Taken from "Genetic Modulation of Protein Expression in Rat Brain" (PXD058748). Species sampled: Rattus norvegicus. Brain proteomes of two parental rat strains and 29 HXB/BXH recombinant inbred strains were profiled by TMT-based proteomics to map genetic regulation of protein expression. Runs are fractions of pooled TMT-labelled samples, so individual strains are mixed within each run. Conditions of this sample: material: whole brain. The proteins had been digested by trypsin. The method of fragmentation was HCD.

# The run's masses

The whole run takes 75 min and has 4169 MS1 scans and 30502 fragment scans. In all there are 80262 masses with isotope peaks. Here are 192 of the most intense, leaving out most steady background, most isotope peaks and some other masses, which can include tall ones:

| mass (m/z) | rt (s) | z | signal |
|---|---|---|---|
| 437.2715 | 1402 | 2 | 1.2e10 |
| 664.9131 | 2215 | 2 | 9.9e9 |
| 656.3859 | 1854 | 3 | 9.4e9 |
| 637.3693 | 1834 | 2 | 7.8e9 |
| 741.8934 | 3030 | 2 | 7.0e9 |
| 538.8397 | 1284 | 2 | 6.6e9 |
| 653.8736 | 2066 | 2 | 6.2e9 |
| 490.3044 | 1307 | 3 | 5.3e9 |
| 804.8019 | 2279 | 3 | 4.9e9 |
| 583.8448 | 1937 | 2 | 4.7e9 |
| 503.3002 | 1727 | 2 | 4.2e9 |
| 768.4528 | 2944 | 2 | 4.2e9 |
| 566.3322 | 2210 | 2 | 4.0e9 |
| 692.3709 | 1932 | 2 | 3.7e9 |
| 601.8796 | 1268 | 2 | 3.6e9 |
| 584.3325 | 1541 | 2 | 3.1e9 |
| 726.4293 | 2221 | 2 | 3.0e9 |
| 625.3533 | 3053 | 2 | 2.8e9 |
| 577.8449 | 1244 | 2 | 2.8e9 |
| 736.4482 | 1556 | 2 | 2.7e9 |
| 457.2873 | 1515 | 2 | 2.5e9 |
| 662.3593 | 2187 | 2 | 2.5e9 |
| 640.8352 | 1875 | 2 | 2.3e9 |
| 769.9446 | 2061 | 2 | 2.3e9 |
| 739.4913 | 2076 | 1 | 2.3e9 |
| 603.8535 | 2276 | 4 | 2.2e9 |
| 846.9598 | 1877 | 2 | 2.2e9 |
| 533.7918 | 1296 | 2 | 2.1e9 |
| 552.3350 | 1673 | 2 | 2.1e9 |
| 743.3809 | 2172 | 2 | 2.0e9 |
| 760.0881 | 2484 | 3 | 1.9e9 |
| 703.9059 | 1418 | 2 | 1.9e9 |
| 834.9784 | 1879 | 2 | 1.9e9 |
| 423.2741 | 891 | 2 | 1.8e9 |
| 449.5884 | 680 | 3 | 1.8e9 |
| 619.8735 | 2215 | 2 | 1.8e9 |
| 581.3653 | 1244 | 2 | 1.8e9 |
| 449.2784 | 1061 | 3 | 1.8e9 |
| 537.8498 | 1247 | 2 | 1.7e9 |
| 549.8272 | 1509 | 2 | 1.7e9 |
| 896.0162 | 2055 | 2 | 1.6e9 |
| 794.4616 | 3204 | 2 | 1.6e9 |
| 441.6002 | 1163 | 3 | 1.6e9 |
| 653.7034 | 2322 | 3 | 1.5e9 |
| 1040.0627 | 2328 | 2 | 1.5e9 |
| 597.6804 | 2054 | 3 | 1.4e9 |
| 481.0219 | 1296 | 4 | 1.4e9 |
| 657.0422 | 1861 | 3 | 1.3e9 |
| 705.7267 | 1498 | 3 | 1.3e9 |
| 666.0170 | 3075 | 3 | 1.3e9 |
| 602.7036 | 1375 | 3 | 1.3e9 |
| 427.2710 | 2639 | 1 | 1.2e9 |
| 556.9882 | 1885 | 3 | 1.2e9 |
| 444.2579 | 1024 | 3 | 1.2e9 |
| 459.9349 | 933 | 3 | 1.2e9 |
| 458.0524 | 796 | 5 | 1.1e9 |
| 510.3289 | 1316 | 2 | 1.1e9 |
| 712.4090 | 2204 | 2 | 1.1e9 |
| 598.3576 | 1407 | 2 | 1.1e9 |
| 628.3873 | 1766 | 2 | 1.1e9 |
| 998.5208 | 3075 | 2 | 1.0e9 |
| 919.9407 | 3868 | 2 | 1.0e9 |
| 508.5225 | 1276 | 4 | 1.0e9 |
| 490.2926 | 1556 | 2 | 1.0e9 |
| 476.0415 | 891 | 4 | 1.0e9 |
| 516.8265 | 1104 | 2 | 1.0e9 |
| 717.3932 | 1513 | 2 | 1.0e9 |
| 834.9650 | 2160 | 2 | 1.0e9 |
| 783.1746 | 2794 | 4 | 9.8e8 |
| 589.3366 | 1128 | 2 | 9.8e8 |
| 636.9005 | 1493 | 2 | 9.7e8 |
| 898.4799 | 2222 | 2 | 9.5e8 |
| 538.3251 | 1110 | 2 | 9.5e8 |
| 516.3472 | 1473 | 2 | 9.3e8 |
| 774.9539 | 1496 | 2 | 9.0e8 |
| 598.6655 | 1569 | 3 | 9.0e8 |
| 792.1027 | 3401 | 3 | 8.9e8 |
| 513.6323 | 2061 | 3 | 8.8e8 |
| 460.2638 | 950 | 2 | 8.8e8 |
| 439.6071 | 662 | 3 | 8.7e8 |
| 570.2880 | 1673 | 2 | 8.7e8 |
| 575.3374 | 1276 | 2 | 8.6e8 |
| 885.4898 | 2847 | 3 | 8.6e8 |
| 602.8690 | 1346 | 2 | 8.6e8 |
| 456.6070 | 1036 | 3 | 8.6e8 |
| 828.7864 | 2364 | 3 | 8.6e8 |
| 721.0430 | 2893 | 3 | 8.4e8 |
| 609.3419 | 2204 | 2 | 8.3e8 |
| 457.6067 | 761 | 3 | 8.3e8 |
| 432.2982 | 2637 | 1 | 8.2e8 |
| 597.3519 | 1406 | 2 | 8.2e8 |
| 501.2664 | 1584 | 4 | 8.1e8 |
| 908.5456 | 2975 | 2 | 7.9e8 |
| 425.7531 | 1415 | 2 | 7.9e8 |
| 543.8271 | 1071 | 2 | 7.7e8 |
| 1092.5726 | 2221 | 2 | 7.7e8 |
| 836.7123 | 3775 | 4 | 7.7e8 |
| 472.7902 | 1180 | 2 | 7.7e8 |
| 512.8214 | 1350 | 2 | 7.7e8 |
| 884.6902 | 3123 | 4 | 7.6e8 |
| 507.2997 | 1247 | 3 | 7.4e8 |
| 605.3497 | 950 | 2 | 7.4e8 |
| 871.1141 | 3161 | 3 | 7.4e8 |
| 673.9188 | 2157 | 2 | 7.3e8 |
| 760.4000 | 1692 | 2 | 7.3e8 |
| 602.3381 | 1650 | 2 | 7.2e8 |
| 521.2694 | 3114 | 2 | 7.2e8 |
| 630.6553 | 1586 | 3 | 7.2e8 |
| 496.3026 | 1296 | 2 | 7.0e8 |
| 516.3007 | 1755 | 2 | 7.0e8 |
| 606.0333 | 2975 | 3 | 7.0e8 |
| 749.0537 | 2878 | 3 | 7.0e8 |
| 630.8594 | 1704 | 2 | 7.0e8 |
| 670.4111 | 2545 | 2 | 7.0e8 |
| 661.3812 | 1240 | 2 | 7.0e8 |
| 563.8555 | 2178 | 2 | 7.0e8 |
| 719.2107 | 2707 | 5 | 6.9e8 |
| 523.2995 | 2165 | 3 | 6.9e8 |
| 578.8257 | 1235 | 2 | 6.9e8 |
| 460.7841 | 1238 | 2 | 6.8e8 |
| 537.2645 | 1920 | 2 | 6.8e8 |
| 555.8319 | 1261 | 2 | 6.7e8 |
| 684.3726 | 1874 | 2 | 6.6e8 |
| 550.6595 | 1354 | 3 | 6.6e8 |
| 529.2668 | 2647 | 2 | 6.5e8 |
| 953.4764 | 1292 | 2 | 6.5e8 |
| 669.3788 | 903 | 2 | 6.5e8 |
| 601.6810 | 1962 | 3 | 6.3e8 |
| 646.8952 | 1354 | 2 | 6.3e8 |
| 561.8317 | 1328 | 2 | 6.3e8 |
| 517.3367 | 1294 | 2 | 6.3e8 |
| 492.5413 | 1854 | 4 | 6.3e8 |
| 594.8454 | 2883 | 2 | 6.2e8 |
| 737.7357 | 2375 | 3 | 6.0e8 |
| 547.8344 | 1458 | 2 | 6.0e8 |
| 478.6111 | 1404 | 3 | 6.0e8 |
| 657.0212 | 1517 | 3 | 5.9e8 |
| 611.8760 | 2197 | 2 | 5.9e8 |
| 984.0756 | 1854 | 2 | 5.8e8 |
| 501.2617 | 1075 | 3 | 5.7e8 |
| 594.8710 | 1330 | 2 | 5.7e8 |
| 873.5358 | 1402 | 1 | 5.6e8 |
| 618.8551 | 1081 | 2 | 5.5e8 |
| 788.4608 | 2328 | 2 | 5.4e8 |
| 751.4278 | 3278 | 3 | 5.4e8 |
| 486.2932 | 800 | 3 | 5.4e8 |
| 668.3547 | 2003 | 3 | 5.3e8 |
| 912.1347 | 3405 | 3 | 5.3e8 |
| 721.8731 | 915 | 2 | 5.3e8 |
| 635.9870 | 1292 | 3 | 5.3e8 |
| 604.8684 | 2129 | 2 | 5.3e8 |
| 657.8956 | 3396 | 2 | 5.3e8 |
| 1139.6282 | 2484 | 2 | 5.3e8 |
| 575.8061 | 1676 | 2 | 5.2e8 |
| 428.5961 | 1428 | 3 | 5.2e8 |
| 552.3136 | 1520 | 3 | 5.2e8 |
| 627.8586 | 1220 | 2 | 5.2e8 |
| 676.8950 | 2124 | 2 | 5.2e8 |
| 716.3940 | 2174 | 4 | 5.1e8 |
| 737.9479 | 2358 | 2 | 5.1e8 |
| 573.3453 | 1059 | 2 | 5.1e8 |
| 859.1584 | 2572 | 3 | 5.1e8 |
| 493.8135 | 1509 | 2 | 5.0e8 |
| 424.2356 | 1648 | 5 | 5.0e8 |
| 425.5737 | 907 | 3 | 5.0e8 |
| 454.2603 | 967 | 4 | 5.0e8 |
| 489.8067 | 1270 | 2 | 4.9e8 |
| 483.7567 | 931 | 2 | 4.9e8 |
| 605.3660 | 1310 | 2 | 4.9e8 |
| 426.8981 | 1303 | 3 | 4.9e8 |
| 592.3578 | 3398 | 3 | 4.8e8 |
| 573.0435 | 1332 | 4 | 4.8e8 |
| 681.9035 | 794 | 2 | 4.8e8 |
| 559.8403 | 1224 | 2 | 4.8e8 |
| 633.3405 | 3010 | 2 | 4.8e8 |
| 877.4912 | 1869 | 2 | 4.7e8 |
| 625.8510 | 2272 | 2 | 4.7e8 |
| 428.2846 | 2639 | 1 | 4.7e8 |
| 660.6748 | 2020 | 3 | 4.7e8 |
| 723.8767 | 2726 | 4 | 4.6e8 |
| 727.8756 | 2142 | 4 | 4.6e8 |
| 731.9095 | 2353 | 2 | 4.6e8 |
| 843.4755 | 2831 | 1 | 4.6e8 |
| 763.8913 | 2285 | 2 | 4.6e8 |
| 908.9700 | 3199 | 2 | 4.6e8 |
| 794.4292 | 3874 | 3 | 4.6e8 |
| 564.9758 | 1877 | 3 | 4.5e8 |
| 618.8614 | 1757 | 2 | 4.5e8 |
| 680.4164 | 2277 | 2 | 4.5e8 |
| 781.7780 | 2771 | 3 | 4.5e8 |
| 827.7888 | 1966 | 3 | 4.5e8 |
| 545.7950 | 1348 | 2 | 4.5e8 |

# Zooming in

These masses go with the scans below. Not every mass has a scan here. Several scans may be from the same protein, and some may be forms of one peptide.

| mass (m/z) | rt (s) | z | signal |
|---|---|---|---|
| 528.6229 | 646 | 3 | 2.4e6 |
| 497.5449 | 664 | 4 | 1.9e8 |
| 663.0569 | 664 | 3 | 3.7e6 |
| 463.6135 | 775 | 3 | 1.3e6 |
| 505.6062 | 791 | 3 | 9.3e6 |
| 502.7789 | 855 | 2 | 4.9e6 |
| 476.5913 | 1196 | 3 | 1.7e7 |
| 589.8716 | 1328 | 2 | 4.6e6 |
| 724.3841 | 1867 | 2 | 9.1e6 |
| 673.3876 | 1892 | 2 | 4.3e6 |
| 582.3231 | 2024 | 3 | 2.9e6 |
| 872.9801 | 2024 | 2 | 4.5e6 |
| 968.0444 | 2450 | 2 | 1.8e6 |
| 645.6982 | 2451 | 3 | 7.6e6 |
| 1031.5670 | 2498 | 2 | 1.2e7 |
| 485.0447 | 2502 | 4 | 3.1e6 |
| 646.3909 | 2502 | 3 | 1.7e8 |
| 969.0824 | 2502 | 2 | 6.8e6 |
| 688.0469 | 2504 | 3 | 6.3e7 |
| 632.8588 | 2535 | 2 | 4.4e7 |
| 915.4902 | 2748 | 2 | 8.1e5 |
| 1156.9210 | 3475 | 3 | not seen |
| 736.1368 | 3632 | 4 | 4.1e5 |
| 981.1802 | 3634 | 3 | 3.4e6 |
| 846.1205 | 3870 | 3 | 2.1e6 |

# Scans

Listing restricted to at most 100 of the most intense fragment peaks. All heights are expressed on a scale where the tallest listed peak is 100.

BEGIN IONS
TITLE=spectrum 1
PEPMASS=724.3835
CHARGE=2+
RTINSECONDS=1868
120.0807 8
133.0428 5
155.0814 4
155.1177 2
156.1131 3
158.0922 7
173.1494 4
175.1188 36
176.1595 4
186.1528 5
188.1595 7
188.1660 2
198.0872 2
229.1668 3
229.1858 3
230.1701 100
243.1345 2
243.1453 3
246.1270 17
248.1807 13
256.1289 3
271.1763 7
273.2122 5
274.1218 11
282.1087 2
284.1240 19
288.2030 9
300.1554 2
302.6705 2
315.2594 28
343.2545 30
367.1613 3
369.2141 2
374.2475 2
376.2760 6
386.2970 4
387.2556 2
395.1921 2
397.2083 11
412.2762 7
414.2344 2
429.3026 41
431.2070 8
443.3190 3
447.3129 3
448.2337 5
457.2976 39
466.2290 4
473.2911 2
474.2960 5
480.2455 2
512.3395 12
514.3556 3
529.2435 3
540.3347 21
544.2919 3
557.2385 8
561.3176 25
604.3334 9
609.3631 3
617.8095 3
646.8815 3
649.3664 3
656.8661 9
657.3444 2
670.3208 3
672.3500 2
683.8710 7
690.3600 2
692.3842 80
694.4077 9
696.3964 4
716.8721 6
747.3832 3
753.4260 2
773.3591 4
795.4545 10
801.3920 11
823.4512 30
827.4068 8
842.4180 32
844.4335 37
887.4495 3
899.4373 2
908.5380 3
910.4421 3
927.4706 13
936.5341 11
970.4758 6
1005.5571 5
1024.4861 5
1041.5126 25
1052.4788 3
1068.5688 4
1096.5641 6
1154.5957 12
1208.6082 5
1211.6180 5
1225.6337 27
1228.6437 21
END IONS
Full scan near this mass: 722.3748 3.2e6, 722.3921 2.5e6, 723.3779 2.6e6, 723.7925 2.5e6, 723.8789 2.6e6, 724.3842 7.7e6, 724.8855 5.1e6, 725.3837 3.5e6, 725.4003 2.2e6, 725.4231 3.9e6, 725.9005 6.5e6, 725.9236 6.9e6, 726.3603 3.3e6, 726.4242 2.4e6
Marked peaks:
ion	m/z
y1	175.1188
y2	288.2030
y3	448.2337
y4	561.3176
y5	690.3600
y6	747.3832
y7	844.4335
b1	343.2545
b2	457.2976
b3	604.3334
b6	887.4495
y1-NH3	158.0922
y2-NH3	271.1763
y3-NH3	431.2070
y4-NH3	544.2919
y5-H2O	672.3500
y7-NH3	827.4068
y8-CH4SO	927.4706
y9-CH4SO	1041.5126
b3-CH4SO	540.3347
b5-CH4SO	694.4077
b6-CH4SO	823.4512
b7-CH4SO	936.5341
b8-CH4SO	1096.5641
a1	315.2594
a2	429.3026
precursor-CH4SO++	692.3842
internal PGE	284.1240
internal GEL	300.1554
internal PGEL	397.2083
internal PGELC(+57.02)	557.2385
internal PGELC(+57.02)I	670.3208
immonium C(cam)	133.0428
intact tag	230.1701
Plausible peptides:
- (+229.16)-LNM(+15.99)PGELC(+57.02)IR, 99%

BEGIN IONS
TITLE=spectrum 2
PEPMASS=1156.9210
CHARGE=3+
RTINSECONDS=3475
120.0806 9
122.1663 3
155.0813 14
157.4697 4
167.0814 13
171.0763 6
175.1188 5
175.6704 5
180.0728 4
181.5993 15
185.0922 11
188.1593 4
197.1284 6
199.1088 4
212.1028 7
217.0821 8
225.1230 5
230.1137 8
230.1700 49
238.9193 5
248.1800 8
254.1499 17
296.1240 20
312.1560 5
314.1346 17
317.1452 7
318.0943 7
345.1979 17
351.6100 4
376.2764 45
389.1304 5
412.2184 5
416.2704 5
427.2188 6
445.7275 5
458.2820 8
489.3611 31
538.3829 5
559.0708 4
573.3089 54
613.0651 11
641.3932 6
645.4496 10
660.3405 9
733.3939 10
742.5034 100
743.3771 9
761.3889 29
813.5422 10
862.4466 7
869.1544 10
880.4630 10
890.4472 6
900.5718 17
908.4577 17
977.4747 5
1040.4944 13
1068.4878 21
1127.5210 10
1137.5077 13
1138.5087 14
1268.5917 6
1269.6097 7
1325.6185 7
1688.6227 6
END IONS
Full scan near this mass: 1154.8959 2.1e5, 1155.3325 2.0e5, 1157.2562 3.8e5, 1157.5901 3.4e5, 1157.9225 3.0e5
Marked peaks:
ion	m/z
y1	376.2764
y2	489.3611
y4	645.4496
y5	742.5034
y6	813.5422
y7	900.5718
b1	345.1979
b2	458.2820
b3	573.3089
b4	660.3405
b5	761.3889
b6	908.4577
b7	1068.4878
b10	1325.6185
b5-H2O	743.3771
b6-H2O	890.4472
b8-H2O	1137.5077
a5	733.3939
a6	880.4630
a7	1040.4944
internal PG	155.0813
internal PS-H2O	167.0814
internal PS	185.0922
internal TQ-H2O	212.1028
internal SE	217.0821
internal TQ	230.1137
internal PGV	254.1499
internal PSE-H2O	296.1240
internal PSE	314.1346
internal STQ	317.1452
internal SDD	318.0943
internal ASDD	389.1304
internal PSEL	427.2188
immonium F	120.0806
intact tag	230.1700
b8-H2O iso1	1138.5087
Plausible peptides:
- (+229.16)-DLDSTFC(+57.02)SLGASDDPSELSTQLSAPGVLK(+229.16), 99%

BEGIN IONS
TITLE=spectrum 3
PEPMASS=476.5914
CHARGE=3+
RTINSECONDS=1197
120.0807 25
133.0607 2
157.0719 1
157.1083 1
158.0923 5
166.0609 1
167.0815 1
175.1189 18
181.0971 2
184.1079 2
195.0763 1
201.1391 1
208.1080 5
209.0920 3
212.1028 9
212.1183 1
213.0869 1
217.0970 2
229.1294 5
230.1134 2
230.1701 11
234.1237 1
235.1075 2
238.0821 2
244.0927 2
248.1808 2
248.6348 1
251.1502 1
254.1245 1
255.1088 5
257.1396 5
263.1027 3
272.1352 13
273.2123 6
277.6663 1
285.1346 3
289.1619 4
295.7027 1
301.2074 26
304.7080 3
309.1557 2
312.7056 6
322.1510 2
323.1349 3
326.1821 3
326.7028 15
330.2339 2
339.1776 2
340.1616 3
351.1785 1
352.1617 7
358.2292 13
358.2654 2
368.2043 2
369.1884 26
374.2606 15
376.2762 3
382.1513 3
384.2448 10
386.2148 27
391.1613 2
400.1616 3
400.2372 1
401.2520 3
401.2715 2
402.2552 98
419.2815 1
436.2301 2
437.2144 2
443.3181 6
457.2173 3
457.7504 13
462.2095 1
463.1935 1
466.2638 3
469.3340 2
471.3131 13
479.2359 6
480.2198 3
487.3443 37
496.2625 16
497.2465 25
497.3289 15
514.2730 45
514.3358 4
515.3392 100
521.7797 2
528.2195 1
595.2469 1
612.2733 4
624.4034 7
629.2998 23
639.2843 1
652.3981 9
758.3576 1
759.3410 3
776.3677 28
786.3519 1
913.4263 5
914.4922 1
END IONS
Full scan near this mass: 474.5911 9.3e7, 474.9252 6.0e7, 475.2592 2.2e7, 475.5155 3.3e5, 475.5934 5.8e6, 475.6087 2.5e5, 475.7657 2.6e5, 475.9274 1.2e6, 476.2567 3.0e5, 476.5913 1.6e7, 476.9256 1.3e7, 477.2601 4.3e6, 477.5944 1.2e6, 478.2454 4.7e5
Marked peaks:
ion	m/z
y1	175.1189
y2	289.1619
y3	386.2148
y4	514.2730
y5	629.2998
y6	776.3677
y7	913.4263
y7++	457.2173
b1	301.2074
b2	402.2552
b3	515.3392
b4	652.3981
b4++	326.7028
b5++	400.2372
b6	914.4922
b6++	457.7504
b7++	521.7797
y1-H2O	157.1083
y1-NH3	158.0923
y2-NH3	272.1352
y3-H2O	368.2043
y3-NH3	369.1884
y4-H2O	496.2625
y4-NH3	497.2465
y5-NH3	612.2733
y6-H2O	758.3576
y6-NH3	759.3410
b2-H2O	384.2448
b3-H2O	497.3289
a1	273.2123
a2	374.2606
a3	487.3443
a4	624.4034
internal PN-CO	184.1079
internal PN	212.1028
internal FD-CO	235.1075
internal DQ	244.0927
internal LH	251.1502
internal HF-CO	257.1396
internal FD	263.1027
internal HF	285.1346
internal QPN	340.1616
internal FDQ	391.1613
internal HFD	400.1616
internal HFDQ	528.2195
immonium F	120.0807
intact tag	230.1701
Plausible peptides:
- (+229.16)-ATLHFDQPNR, 99%

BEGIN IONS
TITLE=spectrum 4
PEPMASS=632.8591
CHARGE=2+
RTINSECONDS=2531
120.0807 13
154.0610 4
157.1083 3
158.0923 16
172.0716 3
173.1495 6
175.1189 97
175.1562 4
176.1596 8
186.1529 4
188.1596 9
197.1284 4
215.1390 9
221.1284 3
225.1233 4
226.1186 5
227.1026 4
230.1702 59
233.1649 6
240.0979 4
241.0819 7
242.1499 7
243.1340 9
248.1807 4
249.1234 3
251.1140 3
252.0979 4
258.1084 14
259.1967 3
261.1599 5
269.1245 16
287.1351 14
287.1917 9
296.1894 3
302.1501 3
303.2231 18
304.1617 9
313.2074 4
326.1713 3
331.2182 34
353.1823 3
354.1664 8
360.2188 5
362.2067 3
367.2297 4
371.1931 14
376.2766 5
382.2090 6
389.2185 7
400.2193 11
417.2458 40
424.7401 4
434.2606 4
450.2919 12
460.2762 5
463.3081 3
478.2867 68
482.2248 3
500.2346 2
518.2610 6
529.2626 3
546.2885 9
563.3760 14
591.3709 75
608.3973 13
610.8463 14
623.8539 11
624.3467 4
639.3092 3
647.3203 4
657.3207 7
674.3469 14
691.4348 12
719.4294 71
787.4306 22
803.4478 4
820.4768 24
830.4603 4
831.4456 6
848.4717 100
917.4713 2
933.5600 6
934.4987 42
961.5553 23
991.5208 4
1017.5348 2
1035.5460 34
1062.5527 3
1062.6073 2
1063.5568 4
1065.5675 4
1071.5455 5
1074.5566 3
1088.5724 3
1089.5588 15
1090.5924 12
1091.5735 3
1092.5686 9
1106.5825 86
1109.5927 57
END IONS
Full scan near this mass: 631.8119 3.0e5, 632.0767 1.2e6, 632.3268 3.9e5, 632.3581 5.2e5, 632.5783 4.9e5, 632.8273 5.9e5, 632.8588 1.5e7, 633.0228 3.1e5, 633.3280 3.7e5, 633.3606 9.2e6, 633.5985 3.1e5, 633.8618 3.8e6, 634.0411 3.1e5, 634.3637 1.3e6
Marked peaks:
ion	m/z
y1	175.1189
y2	304.1617
y3	417.2458
y4	546.2885
y5	674.3469
y6	787.4306
y7	934.4987
b1	331.2182
b2	478.2867
b3	591.3709
b4	719.4294
b5	848.4717
b6	961.5553
b7	1090.5924
y1-H2O	157.1083
y1-NH3	158.0923
y2-NH3	287.1351
y3-NH3	400.2193
y4-NH3	529.2626
y5-NH3	657.3207
y7-NH3	917.4713
b2-H2O	460.2762
b5-H2O	830.4603
b5-NH3	831.4456
a1	303.2231
a2	450.2919
a3	563.3760
a4	691.4348
a5	820.4768
a6	933.5600
a7	1062.6073
precursor-H2O++	623.8539
precursor-NH3++	624.3467
internal EL-CO	215.1390
internal EL-H2O	225.1233
internal FL-CO	233.1649
internal QE-H2O	240.0979
internal LQ	242.1499
internal EL	243.1340
internal QE	258.1084
internal FL	261.1599
internal LQE-H2O	353.1823
internal LQE	371.1931
internal FLQ	389.2185
internal QELE	500.2346
internal FLQE	518.2610
immonium F	120.0807
intact tag	230.1702
Plausible peptides:
- (+229.16)-TFLQELER, 99%

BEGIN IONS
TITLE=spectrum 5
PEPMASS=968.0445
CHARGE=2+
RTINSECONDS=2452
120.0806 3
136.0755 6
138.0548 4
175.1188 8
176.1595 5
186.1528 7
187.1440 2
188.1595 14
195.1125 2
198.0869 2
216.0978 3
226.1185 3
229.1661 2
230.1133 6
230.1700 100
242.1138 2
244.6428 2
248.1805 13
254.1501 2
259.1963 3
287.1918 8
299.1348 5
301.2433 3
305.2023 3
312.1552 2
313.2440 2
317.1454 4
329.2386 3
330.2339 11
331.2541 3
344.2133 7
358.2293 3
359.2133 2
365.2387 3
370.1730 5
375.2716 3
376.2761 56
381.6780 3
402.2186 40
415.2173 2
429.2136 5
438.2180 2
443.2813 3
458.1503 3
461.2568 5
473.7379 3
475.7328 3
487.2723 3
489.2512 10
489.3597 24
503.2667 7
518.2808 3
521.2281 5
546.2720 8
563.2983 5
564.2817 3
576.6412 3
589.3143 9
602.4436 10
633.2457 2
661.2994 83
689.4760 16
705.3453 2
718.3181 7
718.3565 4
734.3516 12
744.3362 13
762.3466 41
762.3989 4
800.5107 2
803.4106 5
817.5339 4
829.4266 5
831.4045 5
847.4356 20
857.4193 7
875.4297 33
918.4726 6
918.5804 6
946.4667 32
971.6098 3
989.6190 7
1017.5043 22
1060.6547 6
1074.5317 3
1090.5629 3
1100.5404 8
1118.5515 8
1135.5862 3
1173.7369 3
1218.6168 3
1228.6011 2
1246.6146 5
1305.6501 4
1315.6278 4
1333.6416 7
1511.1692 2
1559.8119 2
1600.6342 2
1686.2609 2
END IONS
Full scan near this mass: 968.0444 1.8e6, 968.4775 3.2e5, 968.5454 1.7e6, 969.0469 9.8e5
Marked peaks:
ion	m/z
y1	376.2761
y2	489.3597
y3	602.4436
y4	689.4760
y5	817.5339
y6	918.5804
y7	989.6190
y8	1060.6547
y9	1173.7369
b1	287.1918
b2	402.2186
b3	489.2512
b4	546.2720
b5	661.2994
b6	762.3466
b7	875.4297
b8	946.4667
b9	1017.5043
b10	1118.5515
b11	1246.6146
b12	1333.6416
b14	1559.8119
y5-NH3	800.5107
y7-H2O	971.6098
b6-H2O	744.3362
b7-H2O	857.4193
b10-H2O	1100.5404
b11-H2O	1228.6011
b12-H2O	1315.6278
a1	259.1963
a3	461.2568
a4	518.2808
a6	734.3516
a7	847.4356
a8	918.4726
a10	1090.5629
a11	1218.6168
a12	1305.6501
internal QS-H2O	198.0869
internal QS	216.0978
internal TQ	230.1133
internal TQS-H2O	299.1348
internal TQS	317.1454
intact tag	230.1700
Plausible peptides:
- (+229.16)-GDSGDTLAATQSLLK(+229.16), 99%

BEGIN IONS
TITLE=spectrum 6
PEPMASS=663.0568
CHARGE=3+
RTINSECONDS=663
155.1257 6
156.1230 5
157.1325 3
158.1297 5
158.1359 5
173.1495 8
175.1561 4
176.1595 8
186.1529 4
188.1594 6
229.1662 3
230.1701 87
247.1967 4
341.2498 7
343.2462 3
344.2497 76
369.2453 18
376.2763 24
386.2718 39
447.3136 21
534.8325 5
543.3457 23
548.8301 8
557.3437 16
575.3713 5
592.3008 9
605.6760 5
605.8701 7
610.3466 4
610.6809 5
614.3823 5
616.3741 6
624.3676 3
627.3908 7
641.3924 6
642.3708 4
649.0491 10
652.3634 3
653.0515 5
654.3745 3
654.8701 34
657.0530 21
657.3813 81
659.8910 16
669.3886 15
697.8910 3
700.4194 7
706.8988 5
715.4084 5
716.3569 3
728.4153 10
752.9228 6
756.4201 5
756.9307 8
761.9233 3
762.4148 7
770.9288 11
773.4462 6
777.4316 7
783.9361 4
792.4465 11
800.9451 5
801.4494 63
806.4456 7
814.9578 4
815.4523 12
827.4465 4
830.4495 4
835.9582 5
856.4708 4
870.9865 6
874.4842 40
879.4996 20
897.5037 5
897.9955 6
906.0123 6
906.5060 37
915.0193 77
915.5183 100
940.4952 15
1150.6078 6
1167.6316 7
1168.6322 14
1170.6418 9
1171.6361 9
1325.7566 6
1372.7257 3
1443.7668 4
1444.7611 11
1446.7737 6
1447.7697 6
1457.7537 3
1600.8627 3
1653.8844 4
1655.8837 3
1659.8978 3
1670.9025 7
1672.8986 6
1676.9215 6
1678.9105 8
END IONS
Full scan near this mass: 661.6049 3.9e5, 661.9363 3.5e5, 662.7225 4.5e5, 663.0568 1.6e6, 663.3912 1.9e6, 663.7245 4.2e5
Marked peaks:
ion	m/z
y1	376.2763
y2	447.3136
y3	575.3713
y5	777.4316
y6	874.4842
y7++	616.3741
y8++	659.8910
y10++	752.9228
y11++	801.4494
b1	386.2718
b4	669.3886
b5	756.4201
b6++	557.3437
b7++	605.8701
b8	1325.7566
b9++	706.8988
b10++	770.9288
b11++	806.4456
y6-H2O	856.4708
y9-H2O++	715.4084
y11-H2O++	792.4465
b4-NH3	652.3634
b6-NH3++	548.8301
b8-H2O++	654.3745
b8-NH3++	654.8701
b9-H2O++	697.8910
b10-H2O++	761.9233
b10-NH3++	762.4148
a4	641.3924
precursor-H2O+++	657.0530
precursor-NH3+++	657.3813
internal PGESK(+229.16)	728.4153
intact tag	230.1701
Plausible peptides:
- (+229.16)-RPGESK(+229.16)PDSQAK(+229.16), 99%

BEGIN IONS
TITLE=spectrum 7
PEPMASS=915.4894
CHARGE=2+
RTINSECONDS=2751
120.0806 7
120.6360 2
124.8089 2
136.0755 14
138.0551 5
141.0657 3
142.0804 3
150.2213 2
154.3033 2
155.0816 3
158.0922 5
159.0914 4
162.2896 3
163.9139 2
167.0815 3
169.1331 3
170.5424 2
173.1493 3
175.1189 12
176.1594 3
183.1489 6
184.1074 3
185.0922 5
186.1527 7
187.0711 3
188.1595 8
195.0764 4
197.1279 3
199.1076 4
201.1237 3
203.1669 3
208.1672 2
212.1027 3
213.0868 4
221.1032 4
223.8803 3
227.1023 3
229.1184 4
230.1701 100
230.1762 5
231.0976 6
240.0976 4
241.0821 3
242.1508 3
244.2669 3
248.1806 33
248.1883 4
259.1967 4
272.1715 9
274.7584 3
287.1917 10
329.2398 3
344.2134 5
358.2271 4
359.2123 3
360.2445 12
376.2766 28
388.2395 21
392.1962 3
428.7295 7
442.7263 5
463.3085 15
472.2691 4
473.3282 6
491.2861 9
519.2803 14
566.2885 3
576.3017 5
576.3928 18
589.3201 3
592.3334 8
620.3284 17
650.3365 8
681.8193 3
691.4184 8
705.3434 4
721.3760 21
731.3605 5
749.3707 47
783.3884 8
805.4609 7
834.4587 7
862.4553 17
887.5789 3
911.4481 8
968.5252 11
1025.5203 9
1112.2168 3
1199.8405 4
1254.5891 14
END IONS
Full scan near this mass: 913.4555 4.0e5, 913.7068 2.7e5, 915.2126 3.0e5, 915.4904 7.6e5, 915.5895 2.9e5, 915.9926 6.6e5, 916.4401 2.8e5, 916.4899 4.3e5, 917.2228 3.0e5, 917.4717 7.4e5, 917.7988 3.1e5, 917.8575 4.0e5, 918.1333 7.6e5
Marked peaks:
ion	m/z
y1	376.2766
y2	463.3085
y3	576.3928
y4	691.4184
y5	805.4609
y6	968.5252
b1	287.1917
b2	388.2395
b3	519.2803
b4	620.3284
b5	749.3707
b6	862.4553
b7	1025.5203
b9	1254.5891
b5-H2O	731.3605
a1	259.1967
a2	360.2445
a3	491.2861
a4	592.3334
a5	721.3760
a6	834.4587
immonium Y	136.0755
intact tag	230.1701
Plausible peptides:
- (+229.16)-GTMTEIYNDLSK(+229.16), 99%

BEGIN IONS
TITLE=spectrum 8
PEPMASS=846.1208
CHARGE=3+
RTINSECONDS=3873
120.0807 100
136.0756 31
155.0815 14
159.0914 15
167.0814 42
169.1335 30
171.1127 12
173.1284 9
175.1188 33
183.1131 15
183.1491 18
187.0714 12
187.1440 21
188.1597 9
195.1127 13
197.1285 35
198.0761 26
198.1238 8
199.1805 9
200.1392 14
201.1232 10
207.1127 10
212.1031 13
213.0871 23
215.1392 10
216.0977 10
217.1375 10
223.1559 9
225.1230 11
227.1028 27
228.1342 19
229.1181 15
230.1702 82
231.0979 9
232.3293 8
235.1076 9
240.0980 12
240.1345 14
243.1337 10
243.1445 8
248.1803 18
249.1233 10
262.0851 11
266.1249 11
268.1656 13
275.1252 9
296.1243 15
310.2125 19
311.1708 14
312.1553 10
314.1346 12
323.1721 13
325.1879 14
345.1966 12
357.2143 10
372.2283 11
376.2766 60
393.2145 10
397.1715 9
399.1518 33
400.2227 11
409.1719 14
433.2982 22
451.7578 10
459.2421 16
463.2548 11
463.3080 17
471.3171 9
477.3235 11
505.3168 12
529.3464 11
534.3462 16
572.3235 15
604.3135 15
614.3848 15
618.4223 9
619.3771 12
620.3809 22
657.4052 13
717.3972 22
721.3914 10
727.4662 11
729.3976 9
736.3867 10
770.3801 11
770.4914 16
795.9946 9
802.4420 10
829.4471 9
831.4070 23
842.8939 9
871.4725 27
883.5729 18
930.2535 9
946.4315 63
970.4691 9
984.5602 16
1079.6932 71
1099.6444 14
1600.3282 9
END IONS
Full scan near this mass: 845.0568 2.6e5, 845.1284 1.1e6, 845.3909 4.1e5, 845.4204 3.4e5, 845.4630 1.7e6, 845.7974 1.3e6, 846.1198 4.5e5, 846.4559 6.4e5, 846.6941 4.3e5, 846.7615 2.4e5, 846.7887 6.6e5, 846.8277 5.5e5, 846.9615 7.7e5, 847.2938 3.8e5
Marked peaks:
ion	m/z
y1	175.1188
y5	529.3464
y6	657.4052
y7	770.4914
y8	883.5729
y10	1079.6932
b1	345.1966
b2	459.2421
b3	572.3235
b6	831.4070
b7	946.4315
intact tag	230.1702
Plausible peptides:
- (+229.16)-DNLGSDDPEGDIPVLLQAVLAR, 99%

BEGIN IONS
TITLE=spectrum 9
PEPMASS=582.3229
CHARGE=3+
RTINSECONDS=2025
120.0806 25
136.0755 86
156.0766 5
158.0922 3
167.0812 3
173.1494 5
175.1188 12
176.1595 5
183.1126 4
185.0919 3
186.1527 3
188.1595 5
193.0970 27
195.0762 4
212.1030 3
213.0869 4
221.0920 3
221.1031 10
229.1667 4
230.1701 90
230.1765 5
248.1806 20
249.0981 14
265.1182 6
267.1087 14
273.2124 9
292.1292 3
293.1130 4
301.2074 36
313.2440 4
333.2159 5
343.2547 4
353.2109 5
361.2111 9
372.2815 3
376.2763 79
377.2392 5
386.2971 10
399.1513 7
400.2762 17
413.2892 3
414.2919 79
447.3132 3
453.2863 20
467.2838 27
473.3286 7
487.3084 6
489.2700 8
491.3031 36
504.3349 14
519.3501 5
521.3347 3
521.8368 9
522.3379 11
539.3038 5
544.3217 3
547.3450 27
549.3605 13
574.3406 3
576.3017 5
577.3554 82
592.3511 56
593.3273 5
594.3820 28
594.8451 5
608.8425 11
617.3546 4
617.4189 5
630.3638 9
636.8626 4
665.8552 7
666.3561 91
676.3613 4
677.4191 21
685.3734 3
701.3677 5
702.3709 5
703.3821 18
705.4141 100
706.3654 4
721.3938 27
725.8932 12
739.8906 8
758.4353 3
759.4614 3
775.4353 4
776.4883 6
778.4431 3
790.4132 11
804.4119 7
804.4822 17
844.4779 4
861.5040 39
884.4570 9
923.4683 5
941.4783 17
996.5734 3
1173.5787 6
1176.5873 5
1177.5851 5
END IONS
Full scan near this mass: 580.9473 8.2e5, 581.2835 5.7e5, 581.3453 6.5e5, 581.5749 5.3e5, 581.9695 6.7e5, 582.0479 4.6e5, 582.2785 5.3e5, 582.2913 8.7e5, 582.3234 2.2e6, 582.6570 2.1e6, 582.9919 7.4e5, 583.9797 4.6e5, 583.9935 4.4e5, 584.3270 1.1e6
Marked peaks:
ion	m/z
y1	376.2763
y2	491.3031
y3	592.3511
y4	721.3938
y5	884.4570
y6	941.4783
b1	301.2074
b2	414.2919
b3	577.3554
b4	705.4141
b5	804.4822
b6	861.5040
y3-H2O	574.3406
y4-H2O	703.3821
y6-H2O	923.4683
b6-NH3	844.4779
a1	273.2124
a2	386.2971
a3	549.3605
a4	677.4191
a5	776.4883
internal GY-CO	193.0970
internal GY	221.0920
internal YE-CO	265.1182
internal YQ	292.1292
internal YE	293.1130
immonium Y	136.0755
intact tag	230.1701
Plausible peptides:
- (+229.16)-ALYQVGYETDK(+229.16), 99%

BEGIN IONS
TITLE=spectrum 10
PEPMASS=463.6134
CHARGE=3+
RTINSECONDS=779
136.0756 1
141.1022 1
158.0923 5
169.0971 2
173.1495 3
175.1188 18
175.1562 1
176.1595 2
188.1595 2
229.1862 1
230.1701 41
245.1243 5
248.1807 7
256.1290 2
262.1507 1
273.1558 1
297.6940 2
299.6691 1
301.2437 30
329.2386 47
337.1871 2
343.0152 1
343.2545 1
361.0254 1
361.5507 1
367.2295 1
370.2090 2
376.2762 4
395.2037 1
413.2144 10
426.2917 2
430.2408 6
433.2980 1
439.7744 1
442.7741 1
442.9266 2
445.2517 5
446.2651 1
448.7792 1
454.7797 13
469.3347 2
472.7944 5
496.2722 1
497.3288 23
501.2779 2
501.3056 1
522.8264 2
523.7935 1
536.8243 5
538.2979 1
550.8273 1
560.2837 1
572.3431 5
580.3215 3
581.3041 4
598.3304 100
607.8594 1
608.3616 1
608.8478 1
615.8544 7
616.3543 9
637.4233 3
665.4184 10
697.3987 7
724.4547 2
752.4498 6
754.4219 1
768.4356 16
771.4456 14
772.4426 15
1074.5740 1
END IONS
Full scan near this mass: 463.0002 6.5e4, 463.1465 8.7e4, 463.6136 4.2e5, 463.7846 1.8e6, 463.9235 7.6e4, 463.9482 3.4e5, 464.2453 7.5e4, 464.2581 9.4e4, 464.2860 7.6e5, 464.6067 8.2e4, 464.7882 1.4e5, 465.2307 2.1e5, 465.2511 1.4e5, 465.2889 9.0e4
Marked peaks:
ion	m/z
y1	175.1188
y5	445.2517
y6	560.2837
y8++	523.7935
b1	343.2545
b4++	472.7944
b5++	501.3056
b6++	536.8243
b7++	572.3431
b8++	607.8594
y1-NH3	158.0923
intact tag	230.1701
b8++ iso1	608.3616
Plausible peptides:
- (+229.16)-IK(+229.16)EDGAAAR, 90%

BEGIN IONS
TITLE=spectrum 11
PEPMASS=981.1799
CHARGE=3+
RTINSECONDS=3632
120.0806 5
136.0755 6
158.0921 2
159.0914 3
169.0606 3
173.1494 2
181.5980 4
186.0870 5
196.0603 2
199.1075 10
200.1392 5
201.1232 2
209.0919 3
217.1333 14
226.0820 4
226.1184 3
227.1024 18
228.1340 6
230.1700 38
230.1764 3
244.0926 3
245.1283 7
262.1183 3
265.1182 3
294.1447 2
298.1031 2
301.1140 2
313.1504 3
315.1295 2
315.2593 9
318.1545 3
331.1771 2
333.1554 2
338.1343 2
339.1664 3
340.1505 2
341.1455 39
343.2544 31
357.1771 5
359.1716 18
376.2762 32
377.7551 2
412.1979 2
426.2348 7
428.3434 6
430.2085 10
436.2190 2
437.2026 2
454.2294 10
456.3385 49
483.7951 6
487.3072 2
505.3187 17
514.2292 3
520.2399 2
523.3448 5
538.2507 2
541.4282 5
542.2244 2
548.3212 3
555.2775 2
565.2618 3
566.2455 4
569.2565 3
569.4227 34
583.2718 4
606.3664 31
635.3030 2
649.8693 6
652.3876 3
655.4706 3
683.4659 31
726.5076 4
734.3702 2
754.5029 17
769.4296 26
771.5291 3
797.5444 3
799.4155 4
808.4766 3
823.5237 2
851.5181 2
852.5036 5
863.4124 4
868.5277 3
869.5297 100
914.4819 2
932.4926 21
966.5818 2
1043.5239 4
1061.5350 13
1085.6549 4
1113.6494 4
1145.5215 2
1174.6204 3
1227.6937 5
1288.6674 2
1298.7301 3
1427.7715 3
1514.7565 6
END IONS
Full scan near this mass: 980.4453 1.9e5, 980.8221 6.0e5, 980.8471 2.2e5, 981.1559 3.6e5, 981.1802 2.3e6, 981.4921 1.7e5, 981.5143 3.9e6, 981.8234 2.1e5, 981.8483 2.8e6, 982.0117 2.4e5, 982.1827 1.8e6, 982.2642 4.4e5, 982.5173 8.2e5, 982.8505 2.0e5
Marked peaks:
ion	m/z
y1	376.2762
y2	505.3187
y3	606.3664
y4	769.4296
y5	932.4926
y6	1061.5350
y7	1174.6204
y8	1288.6674
y10	1514.7565
b1	343.2544
b2	456.3385
b3	569.4227
b4	683.4659
b5	754.5029
b6	869.5297
b7	966.5818
b8	1113.6494
b9	1227.6937
b10	1298.7301
b11	1427.7715
y2-H2O	487.3072
y5-H2O	914.4819
y6-H2O	1043.5239
b6-H2O	851.5181
b6-NH3	852.5036
a1	315.2593
a2	428.3434
a3	541.4282
a4	655.4706
a5	726.5076
a8	1085.6549
internal NA-CO	158.0921
internal NA	186.0870
internal EP-CO	199.1075
internal IN-CO	200.1392
internal EP-H2O	209.0919
internal PF-CO	217.1333
internal EN-H2O	226.0820
internal EP	227.1024
internal IN	228.1340
internal EN	244.0926
internal PF	245.1283
internal FN	262.1183
internal YT	265.1182
internal NAD	301.1140
internal NAE	315.1295
internal FNA	333.1554
internal ENL-H2O	339.1664
internal PEN	341.1455
internal ENL	357.1771
internal PFN	359.1716
internal PFNA	430.2085
internal PENL	454.2294
internal NLEY	520.2399
internal LEYY	569.2565
internal PENLE	583.2718
immonium F	120.0806
immonium Y	136.0755
intact tag	230.1700
Plausible peptides:
- (+229.16)-LLINADPFNAEPENLEYYTEK(+229.16), 99%
Likely also present: (+229.16)-SGNM(+15.99)VEWC(+57.02)LPQDIDLEGVEFK(+229.16)/3 at m/z 980.82, with y2 523.3448, b4 635.3030, y3 652.3876, b5 734.3702, y5 808.4766, b6 863.4124

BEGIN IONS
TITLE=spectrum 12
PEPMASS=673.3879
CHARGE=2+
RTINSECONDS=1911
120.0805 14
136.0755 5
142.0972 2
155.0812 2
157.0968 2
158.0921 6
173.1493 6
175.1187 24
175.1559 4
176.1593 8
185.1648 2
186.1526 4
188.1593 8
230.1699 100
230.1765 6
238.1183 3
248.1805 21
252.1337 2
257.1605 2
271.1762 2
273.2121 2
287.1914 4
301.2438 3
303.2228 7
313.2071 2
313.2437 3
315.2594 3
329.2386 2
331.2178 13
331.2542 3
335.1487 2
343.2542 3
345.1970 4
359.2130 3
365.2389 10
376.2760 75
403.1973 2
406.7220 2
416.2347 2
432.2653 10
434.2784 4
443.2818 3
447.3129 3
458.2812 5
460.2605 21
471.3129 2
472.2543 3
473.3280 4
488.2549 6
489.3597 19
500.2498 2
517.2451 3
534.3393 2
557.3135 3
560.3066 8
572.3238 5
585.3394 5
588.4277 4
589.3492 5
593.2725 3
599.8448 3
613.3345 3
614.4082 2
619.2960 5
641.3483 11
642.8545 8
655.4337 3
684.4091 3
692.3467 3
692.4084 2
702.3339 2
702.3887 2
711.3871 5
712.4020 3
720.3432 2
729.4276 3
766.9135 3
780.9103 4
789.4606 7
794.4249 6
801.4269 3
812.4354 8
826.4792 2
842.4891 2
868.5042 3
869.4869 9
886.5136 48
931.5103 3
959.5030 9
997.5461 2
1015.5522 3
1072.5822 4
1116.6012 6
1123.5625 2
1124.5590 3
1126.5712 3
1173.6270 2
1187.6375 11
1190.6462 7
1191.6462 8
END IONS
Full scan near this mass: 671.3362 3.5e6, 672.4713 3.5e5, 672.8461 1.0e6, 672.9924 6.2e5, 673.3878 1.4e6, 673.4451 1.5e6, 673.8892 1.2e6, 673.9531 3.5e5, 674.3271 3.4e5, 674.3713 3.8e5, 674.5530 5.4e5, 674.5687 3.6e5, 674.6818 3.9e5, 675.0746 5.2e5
Marked peaks:
ion	m/z
y1	175.1187
y4	534.3393
y6	692.4084
y7	789.4606
y8	886.5136
y9	1015.5522
b1	331.2178
b2	460.2605
b3	557.3135
b5	711.3871
b6	812.4354
b7	959.5030
b8	1072.5822
y1-NH3	158.0921
y2-NH3	257.1605
y8-H2O	868.5042
y8-NH3	869.4869
y9-H2O	997.5461
b6-H2O	794.4249
a1	303.2228
a2	432.2653
a7	931.5103
internal PPG	252.1337
internal PGTF	403.1973
internal PPGTF	500.2498
internal PPGTFL	613.3345
immonium F	120.0805
intact tag	230.1699
Plausible peptides:
- (+229.16)-TEPPGTFLVR, 99%

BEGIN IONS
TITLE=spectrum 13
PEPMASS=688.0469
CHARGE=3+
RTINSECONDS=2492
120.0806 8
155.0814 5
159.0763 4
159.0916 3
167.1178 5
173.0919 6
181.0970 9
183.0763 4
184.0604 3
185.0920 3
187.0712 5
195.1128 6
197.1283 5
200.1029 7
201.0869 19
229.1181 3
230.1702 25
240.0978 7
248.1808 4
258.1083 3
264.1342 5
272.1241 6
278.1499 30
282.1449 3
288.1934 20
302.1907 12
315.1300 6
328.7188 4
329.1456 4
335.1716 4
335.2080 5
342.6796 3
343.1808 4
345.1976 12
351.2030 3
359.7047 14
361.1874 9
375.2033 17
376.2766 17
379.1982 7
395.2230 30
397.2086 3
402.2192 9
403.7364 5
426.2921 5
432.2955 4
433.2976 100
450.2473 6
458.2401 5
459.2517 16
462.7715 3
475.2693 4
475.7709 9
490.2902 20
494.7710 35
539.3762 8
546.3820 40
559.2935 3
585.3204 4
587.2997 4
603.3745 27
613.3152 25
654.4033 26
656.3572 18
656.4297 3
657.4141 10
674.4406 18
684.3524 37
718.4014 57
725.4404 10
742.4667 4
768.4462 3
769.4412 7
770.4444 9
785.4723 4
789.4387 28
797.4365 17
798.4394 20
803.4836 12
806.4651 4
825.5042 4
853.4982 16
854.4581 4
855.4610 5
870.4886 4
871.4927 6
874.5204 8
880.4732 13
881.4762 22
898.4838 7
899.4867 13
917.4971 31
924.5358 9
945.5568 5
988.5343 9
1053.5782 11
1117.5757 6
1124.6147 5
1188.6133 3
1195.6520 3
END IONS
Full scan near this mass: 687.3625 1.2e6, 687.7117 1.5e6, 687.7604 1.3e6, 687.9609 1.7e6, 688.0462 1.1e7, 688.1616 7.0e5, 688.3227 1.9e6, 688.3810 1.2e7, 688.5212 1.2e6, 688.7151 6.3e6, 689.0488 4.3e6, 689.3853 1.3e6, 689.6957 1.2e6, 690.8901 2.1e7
Marked peaks:
ion	m/z
y1	376.2766
y2	433.2976
y3	546.3820
y4	674.4406
y5	803.4836
y6	874.5204
y7	945.5568
b2	490.2902
b3	603.3745
b4	718.4014
b5	789.4387
b6	917.4971
b7	988.5343
b8	1117.5757
b9	1188.6133
y4-H2O	656.4297
y4-NH3	657.4141
y5-H2O	785.4723
b2-CH4SO	426.2921
b3-CH4SO	539.3762
b4-CH4SO	654.4033
b5-CH4SO	725.4404
b6-CH4SO	853.4982
b6-H2O	899.4867
b7-CH4SO	924.5358
b8-CH4SO	1053.5782
b9-CH4SO	1124.6147
b10-CH4SO	1195.6520
internal AEA	272.1241
internal DAQ	315.1300
internal QAE	329.1456
intact tag	230.1702
Plausible peptides:
- (+229.16)-M(+15.99)LIDAQAEAAEQLGK(+229.16), 99%

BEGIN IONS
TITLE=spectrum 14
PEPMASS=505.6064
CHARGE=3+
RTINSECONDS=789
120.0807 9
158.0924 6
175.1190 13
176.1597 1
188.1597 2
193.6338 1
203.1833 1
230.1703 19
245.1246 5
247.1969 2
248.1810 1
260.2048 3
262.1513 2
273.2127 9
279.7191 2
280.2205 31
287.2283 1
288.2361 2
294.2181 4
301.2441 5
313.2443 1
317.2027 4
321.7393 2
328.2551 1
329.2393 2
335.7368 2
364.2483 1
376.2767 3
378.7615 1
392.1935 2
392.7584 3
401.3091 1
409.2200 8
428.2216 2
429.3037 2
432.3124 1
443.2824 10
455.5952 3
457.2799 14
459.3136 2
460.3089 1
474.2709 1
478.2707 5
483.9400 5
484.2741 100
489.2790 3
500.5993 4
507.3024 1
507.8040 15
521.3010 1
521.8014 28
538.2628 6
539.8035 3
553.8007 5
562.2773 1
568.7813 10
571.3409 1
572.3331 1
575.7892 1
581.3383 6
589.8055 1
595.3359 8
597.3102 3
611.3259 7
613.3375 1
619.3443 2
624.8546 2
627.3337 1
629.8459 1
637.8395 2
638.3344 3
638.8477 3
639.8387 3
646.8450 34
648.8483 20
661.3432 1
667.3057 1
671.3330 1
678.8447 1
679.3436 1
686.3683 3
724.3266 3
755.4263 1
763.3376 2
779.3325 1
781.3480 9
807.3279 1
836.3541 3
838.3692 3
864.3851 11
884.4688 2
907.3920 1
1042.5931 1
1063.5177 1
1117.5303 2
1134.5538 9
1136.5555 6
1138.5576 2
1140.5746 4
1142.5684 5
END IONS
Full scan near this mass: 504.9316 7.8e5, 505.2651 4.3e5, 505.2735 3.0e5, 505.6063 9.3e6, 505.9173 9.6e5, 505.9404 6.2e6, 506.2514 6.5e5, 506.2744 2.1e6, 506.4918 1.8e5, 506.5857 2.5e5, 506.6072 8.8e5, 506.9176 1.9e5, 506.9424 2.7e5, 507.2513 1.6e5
Marked peaks:
ion	m/z
y1	175.1190
y2	262.1513
y3	409.2200
y4	538.2628
y5	667.3057
y6	724.3266
y7	781.3480
b1++	294.2181
b5++	489.2790
b6++	553.8007
b7++	627.3337
y1-NH3	158.0924
y2-NH3	245.1246
y3-NH3	392.1935
y7-H2O	763.3376
y8-CH4SO	864.3851
b6-CH4SO	1042.5931
precursor-CH4SO+++	484.2741
immonium F	120.0807
intact tag	230.1703
Plausible peptides:
- (+229.16)-K(+229.16)M(+15.99)GGEEFSR, 90%

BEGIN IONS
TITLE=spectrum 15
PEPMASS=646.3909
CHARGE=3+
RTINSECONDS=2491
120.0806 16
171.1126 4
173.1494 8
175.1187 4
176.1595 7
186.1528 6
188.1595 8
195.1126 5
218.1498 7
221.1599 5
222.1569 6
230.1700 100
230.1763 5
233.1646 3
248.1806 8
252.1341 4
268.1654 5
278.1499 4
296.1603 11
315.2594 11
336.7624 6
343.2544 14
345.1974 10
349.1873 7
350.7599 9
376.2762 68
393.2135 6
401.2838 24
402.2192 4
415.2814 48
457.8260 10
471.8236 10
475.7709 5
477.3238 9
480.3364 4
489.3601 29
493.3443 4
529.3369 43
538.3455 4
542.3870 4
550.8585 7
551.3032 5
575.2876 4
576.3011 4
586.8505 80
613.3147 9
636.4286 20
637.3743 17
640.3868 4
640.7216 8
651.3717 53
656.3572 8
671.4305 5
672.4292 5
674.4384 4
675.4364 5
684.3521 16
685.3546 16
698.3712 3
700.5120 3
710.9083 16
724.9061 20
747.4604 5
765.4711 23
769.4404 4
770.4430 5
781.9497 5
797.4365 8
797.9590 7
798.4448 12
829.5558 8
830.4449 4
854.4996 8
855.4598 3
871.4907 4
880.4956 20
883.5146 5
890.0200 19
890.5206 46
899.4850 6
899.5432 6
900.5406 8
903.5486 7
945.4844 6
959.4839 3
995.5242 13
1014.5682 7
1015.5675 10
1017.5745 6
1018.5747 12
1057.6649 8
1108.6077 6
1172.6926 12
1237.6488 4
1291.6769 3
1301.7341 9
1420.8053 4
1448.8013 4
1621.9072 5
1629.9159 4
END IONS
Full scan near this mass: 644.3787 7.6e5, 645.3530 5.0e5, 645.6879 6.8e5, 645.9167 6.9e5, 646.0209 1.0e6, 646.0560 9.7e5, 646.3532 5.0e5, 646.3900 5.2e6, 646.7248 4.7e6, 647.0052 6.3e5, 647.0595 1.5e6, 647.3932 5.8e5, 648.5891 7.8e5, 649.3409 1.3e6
Marked peaks:
ion	m/z
y1	376.2762
y2	489.3601
y3	636.4286
y4	765.4711
y5	880.4956
y6	995.5242
y7	1108.6077
y8	1237.6488
y9++	797.9590
b1	343.2544
b2	700.5120
b2++	350.7599
b3	829.5558
b3++	415.2814
b4++	471.8236
b5	1057.6649
b5++	529.3369
b6	1172.6926
b6++	586.8505
b7	1301.7341
b7++	651.3717
b8	1448.8013
b8++	724.9061
y4-H2O	747.4604
a1	315.2594
a8	1420.8053
precursor-H2O+++	640.3868
precursor-NH3+++	640.7216
immonium F	120.0806
intact tag	230.1700
Plausible peptides:
- (+229.16)-LK(+229.16)EIDDEFIK(+229.16), 99%

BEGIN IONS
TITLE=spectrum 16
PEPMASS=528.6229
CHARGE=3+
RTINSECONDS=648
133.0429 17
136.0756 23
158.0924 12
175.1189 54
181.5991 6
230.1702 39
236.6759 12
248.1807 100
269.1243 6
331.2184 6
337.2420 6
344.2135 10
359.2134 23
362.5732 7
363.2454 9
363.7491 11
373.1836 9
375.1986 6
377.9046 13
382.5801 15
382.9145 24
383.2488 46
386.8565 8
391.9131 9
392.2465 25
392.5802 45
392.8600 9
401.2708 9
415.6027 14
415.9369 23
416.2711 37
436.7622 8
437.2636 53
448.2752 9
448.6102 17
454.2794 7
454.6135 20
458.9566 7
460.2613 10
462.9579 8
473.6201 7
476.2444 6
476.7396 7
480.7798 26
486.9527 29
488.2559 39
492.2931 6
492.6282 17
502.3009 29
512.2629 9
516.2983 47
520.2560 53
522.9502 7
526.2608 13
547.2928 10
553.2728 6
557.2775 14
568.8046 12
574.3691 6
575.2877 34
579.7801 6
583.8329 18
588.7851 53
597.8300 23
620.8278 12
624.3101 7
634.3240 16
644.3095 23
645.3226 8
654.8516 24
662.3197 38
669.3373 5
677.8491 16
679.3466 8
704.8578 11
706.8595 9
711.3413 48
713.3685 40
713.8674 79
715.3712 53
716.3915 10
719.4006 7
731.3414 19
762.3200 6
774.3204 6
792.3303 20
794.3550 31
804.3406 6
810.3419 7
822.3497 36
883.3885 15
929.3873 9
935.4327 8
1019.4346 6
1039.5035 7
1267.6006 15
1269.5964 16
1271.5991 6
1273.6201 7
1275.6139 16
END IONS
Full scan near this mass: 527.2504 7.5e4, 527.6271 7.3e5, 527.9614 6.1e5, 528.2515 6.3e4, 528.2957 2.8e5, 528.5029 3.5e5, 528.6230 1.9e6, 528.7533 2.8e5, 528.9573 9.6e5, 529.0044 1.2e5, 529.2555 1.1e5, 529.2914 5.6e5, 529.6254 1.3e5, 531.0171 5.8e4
Marked peaks:
ion	m/z
y1	175.1189
y4	553.2728
y5	624.3101
y6	711.3413
y8	883.3885
y9++	620.8278
b1	344.2135
b4++	437.2636
b5++	480.7798
b6++	516.2983
b7++	597.8300
b8++	654.8516
y1-NH3	158.0924
y3-NH3	373.1836
precursor-NH3+++	522.9502
immonium Y	136.0756
intact tag	230.1702
Plausible peptides:
- (+229.16)-NK(+229.16)GDSAYNTR, 99%

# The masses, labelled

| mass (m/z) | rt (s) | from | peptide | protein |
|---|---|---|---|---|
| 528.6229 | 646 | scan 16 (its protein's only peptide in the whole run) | (+229.16)-NK(+229.16)GDSAYNTR | Itga1 (rests on one peptide) |
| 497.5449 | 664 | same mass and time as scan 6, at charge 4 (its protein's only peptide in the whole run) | (+229.16)-RPGESK(+229.16)PDSQAK(+229.16) | Tceal5 (rests on one peptide) |
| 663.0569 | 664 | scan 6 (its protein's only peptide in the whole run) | (+229.16)-RPGESK(+229.16)PDSQAK(+229.16) | Tceal5 (rests on one peptide) |
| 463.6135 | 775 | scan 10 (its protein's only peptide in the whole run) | (+229.16)-IK(+229.16)EDGAAAR | Synj2bp (rests on one peptide) |
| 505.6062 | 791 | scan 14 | (+229.16)-K(+229.16)M(+15.99)GGEEFSR | Atl1 |
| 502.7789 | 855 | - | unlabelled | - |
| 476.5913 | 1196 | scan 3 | (+229.16)-ATLHFDQPNR | Relch |
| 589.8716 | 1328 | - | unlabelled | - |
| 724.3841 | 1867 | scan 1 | (+229.16)-LNM(+15.99)PGELC(+57.02)IR | Acsf2 |
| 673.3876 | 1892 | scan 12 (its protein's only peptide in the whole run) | (+229.16)-TEPPGTFLVR | Rin1 (rests on one peptide) |
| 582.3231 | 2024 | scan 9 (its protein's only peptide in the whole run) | (+229.16)-ALYQVGYETDK(+229.16) | Pcyox1l (rests on one peptide) |
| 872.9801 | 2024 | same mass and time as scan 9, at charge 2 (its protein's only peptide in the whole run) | (+229.16)-ALYQVGYETDK(+229.16) | Pcyox1l (rests on one peptide) |
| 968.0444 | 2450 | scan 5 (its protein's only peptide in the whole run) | (+229.16)-GDSGDTLAATQSLLK(+229.16) | Spta1 (rests on one peptide) |
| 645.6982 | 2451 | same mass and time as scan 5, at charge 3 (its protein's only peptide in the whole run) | (+229.16)-GDSGDTLAATQSLLK(+229.16) | Spta1 (rests on one peptide) |
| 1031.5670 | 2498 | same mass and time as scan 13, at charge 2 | (+229.16)-M(+15.99)LIDAQAEAAEQLGK(+229.16) | Rap1gds1 |
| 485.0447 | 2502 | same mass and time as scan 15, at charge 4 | (+229.16)-LK(+229.16)EIDDEFIK(+229.16) | Atl1 |
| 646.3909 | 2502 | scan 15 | (+229.16)-LK(+229.16)EIDDEFIK(+229.16) | Atl1 |
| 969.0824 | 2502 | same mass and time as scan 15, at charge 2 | (+229.16)-LK(+229.16)EIDDEFIK(+229.16) | Atl1 |
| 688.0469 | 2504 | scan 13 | (+229.16)-M(+15.99)LIDAQAEAAEQLGK(+229.16) | Rap1gds1 |
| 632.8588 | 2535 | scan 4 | (+229.16)-TFLQELER | Myo18a |
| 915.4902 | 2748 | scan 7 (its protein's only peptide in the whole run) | (+229.16)-GTMTEIYNDLSK(+229.16) | Zmynd8 (rests on one peptide) |
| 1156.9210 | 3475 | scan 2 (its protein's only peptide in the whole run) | (+229.16)-DLDSTFC(+57.02)SLGASDDPSELSTQLSAPGVLK(+229.16) | Radil (rests on one peptide) |
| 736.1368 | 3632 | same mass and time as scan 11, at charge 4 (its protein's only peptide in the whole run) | (+229.16)-LLINADPFNAEPENLEYYTEK(+229.16) | Dgkd (rests on one peptide) |
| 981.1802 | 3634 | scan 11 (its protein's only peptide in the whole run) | (+229.16)-LLINADPFNAEPENLEYYTEK(+229.16) | Dgkd (rests on one peptide) |
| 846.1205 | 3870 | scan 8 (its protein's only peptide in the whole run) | (+229.16)-DNLGSDDPEGDIPVLLQAVLAR | Nipbl (rests on one peptide) |

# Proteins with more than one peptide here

- Scans 14 and 15: 2 peptides of Atlastin-1 (Atl1, Q6PST4). These scans cover residues 286-295 and 407-415 of its 558 residues.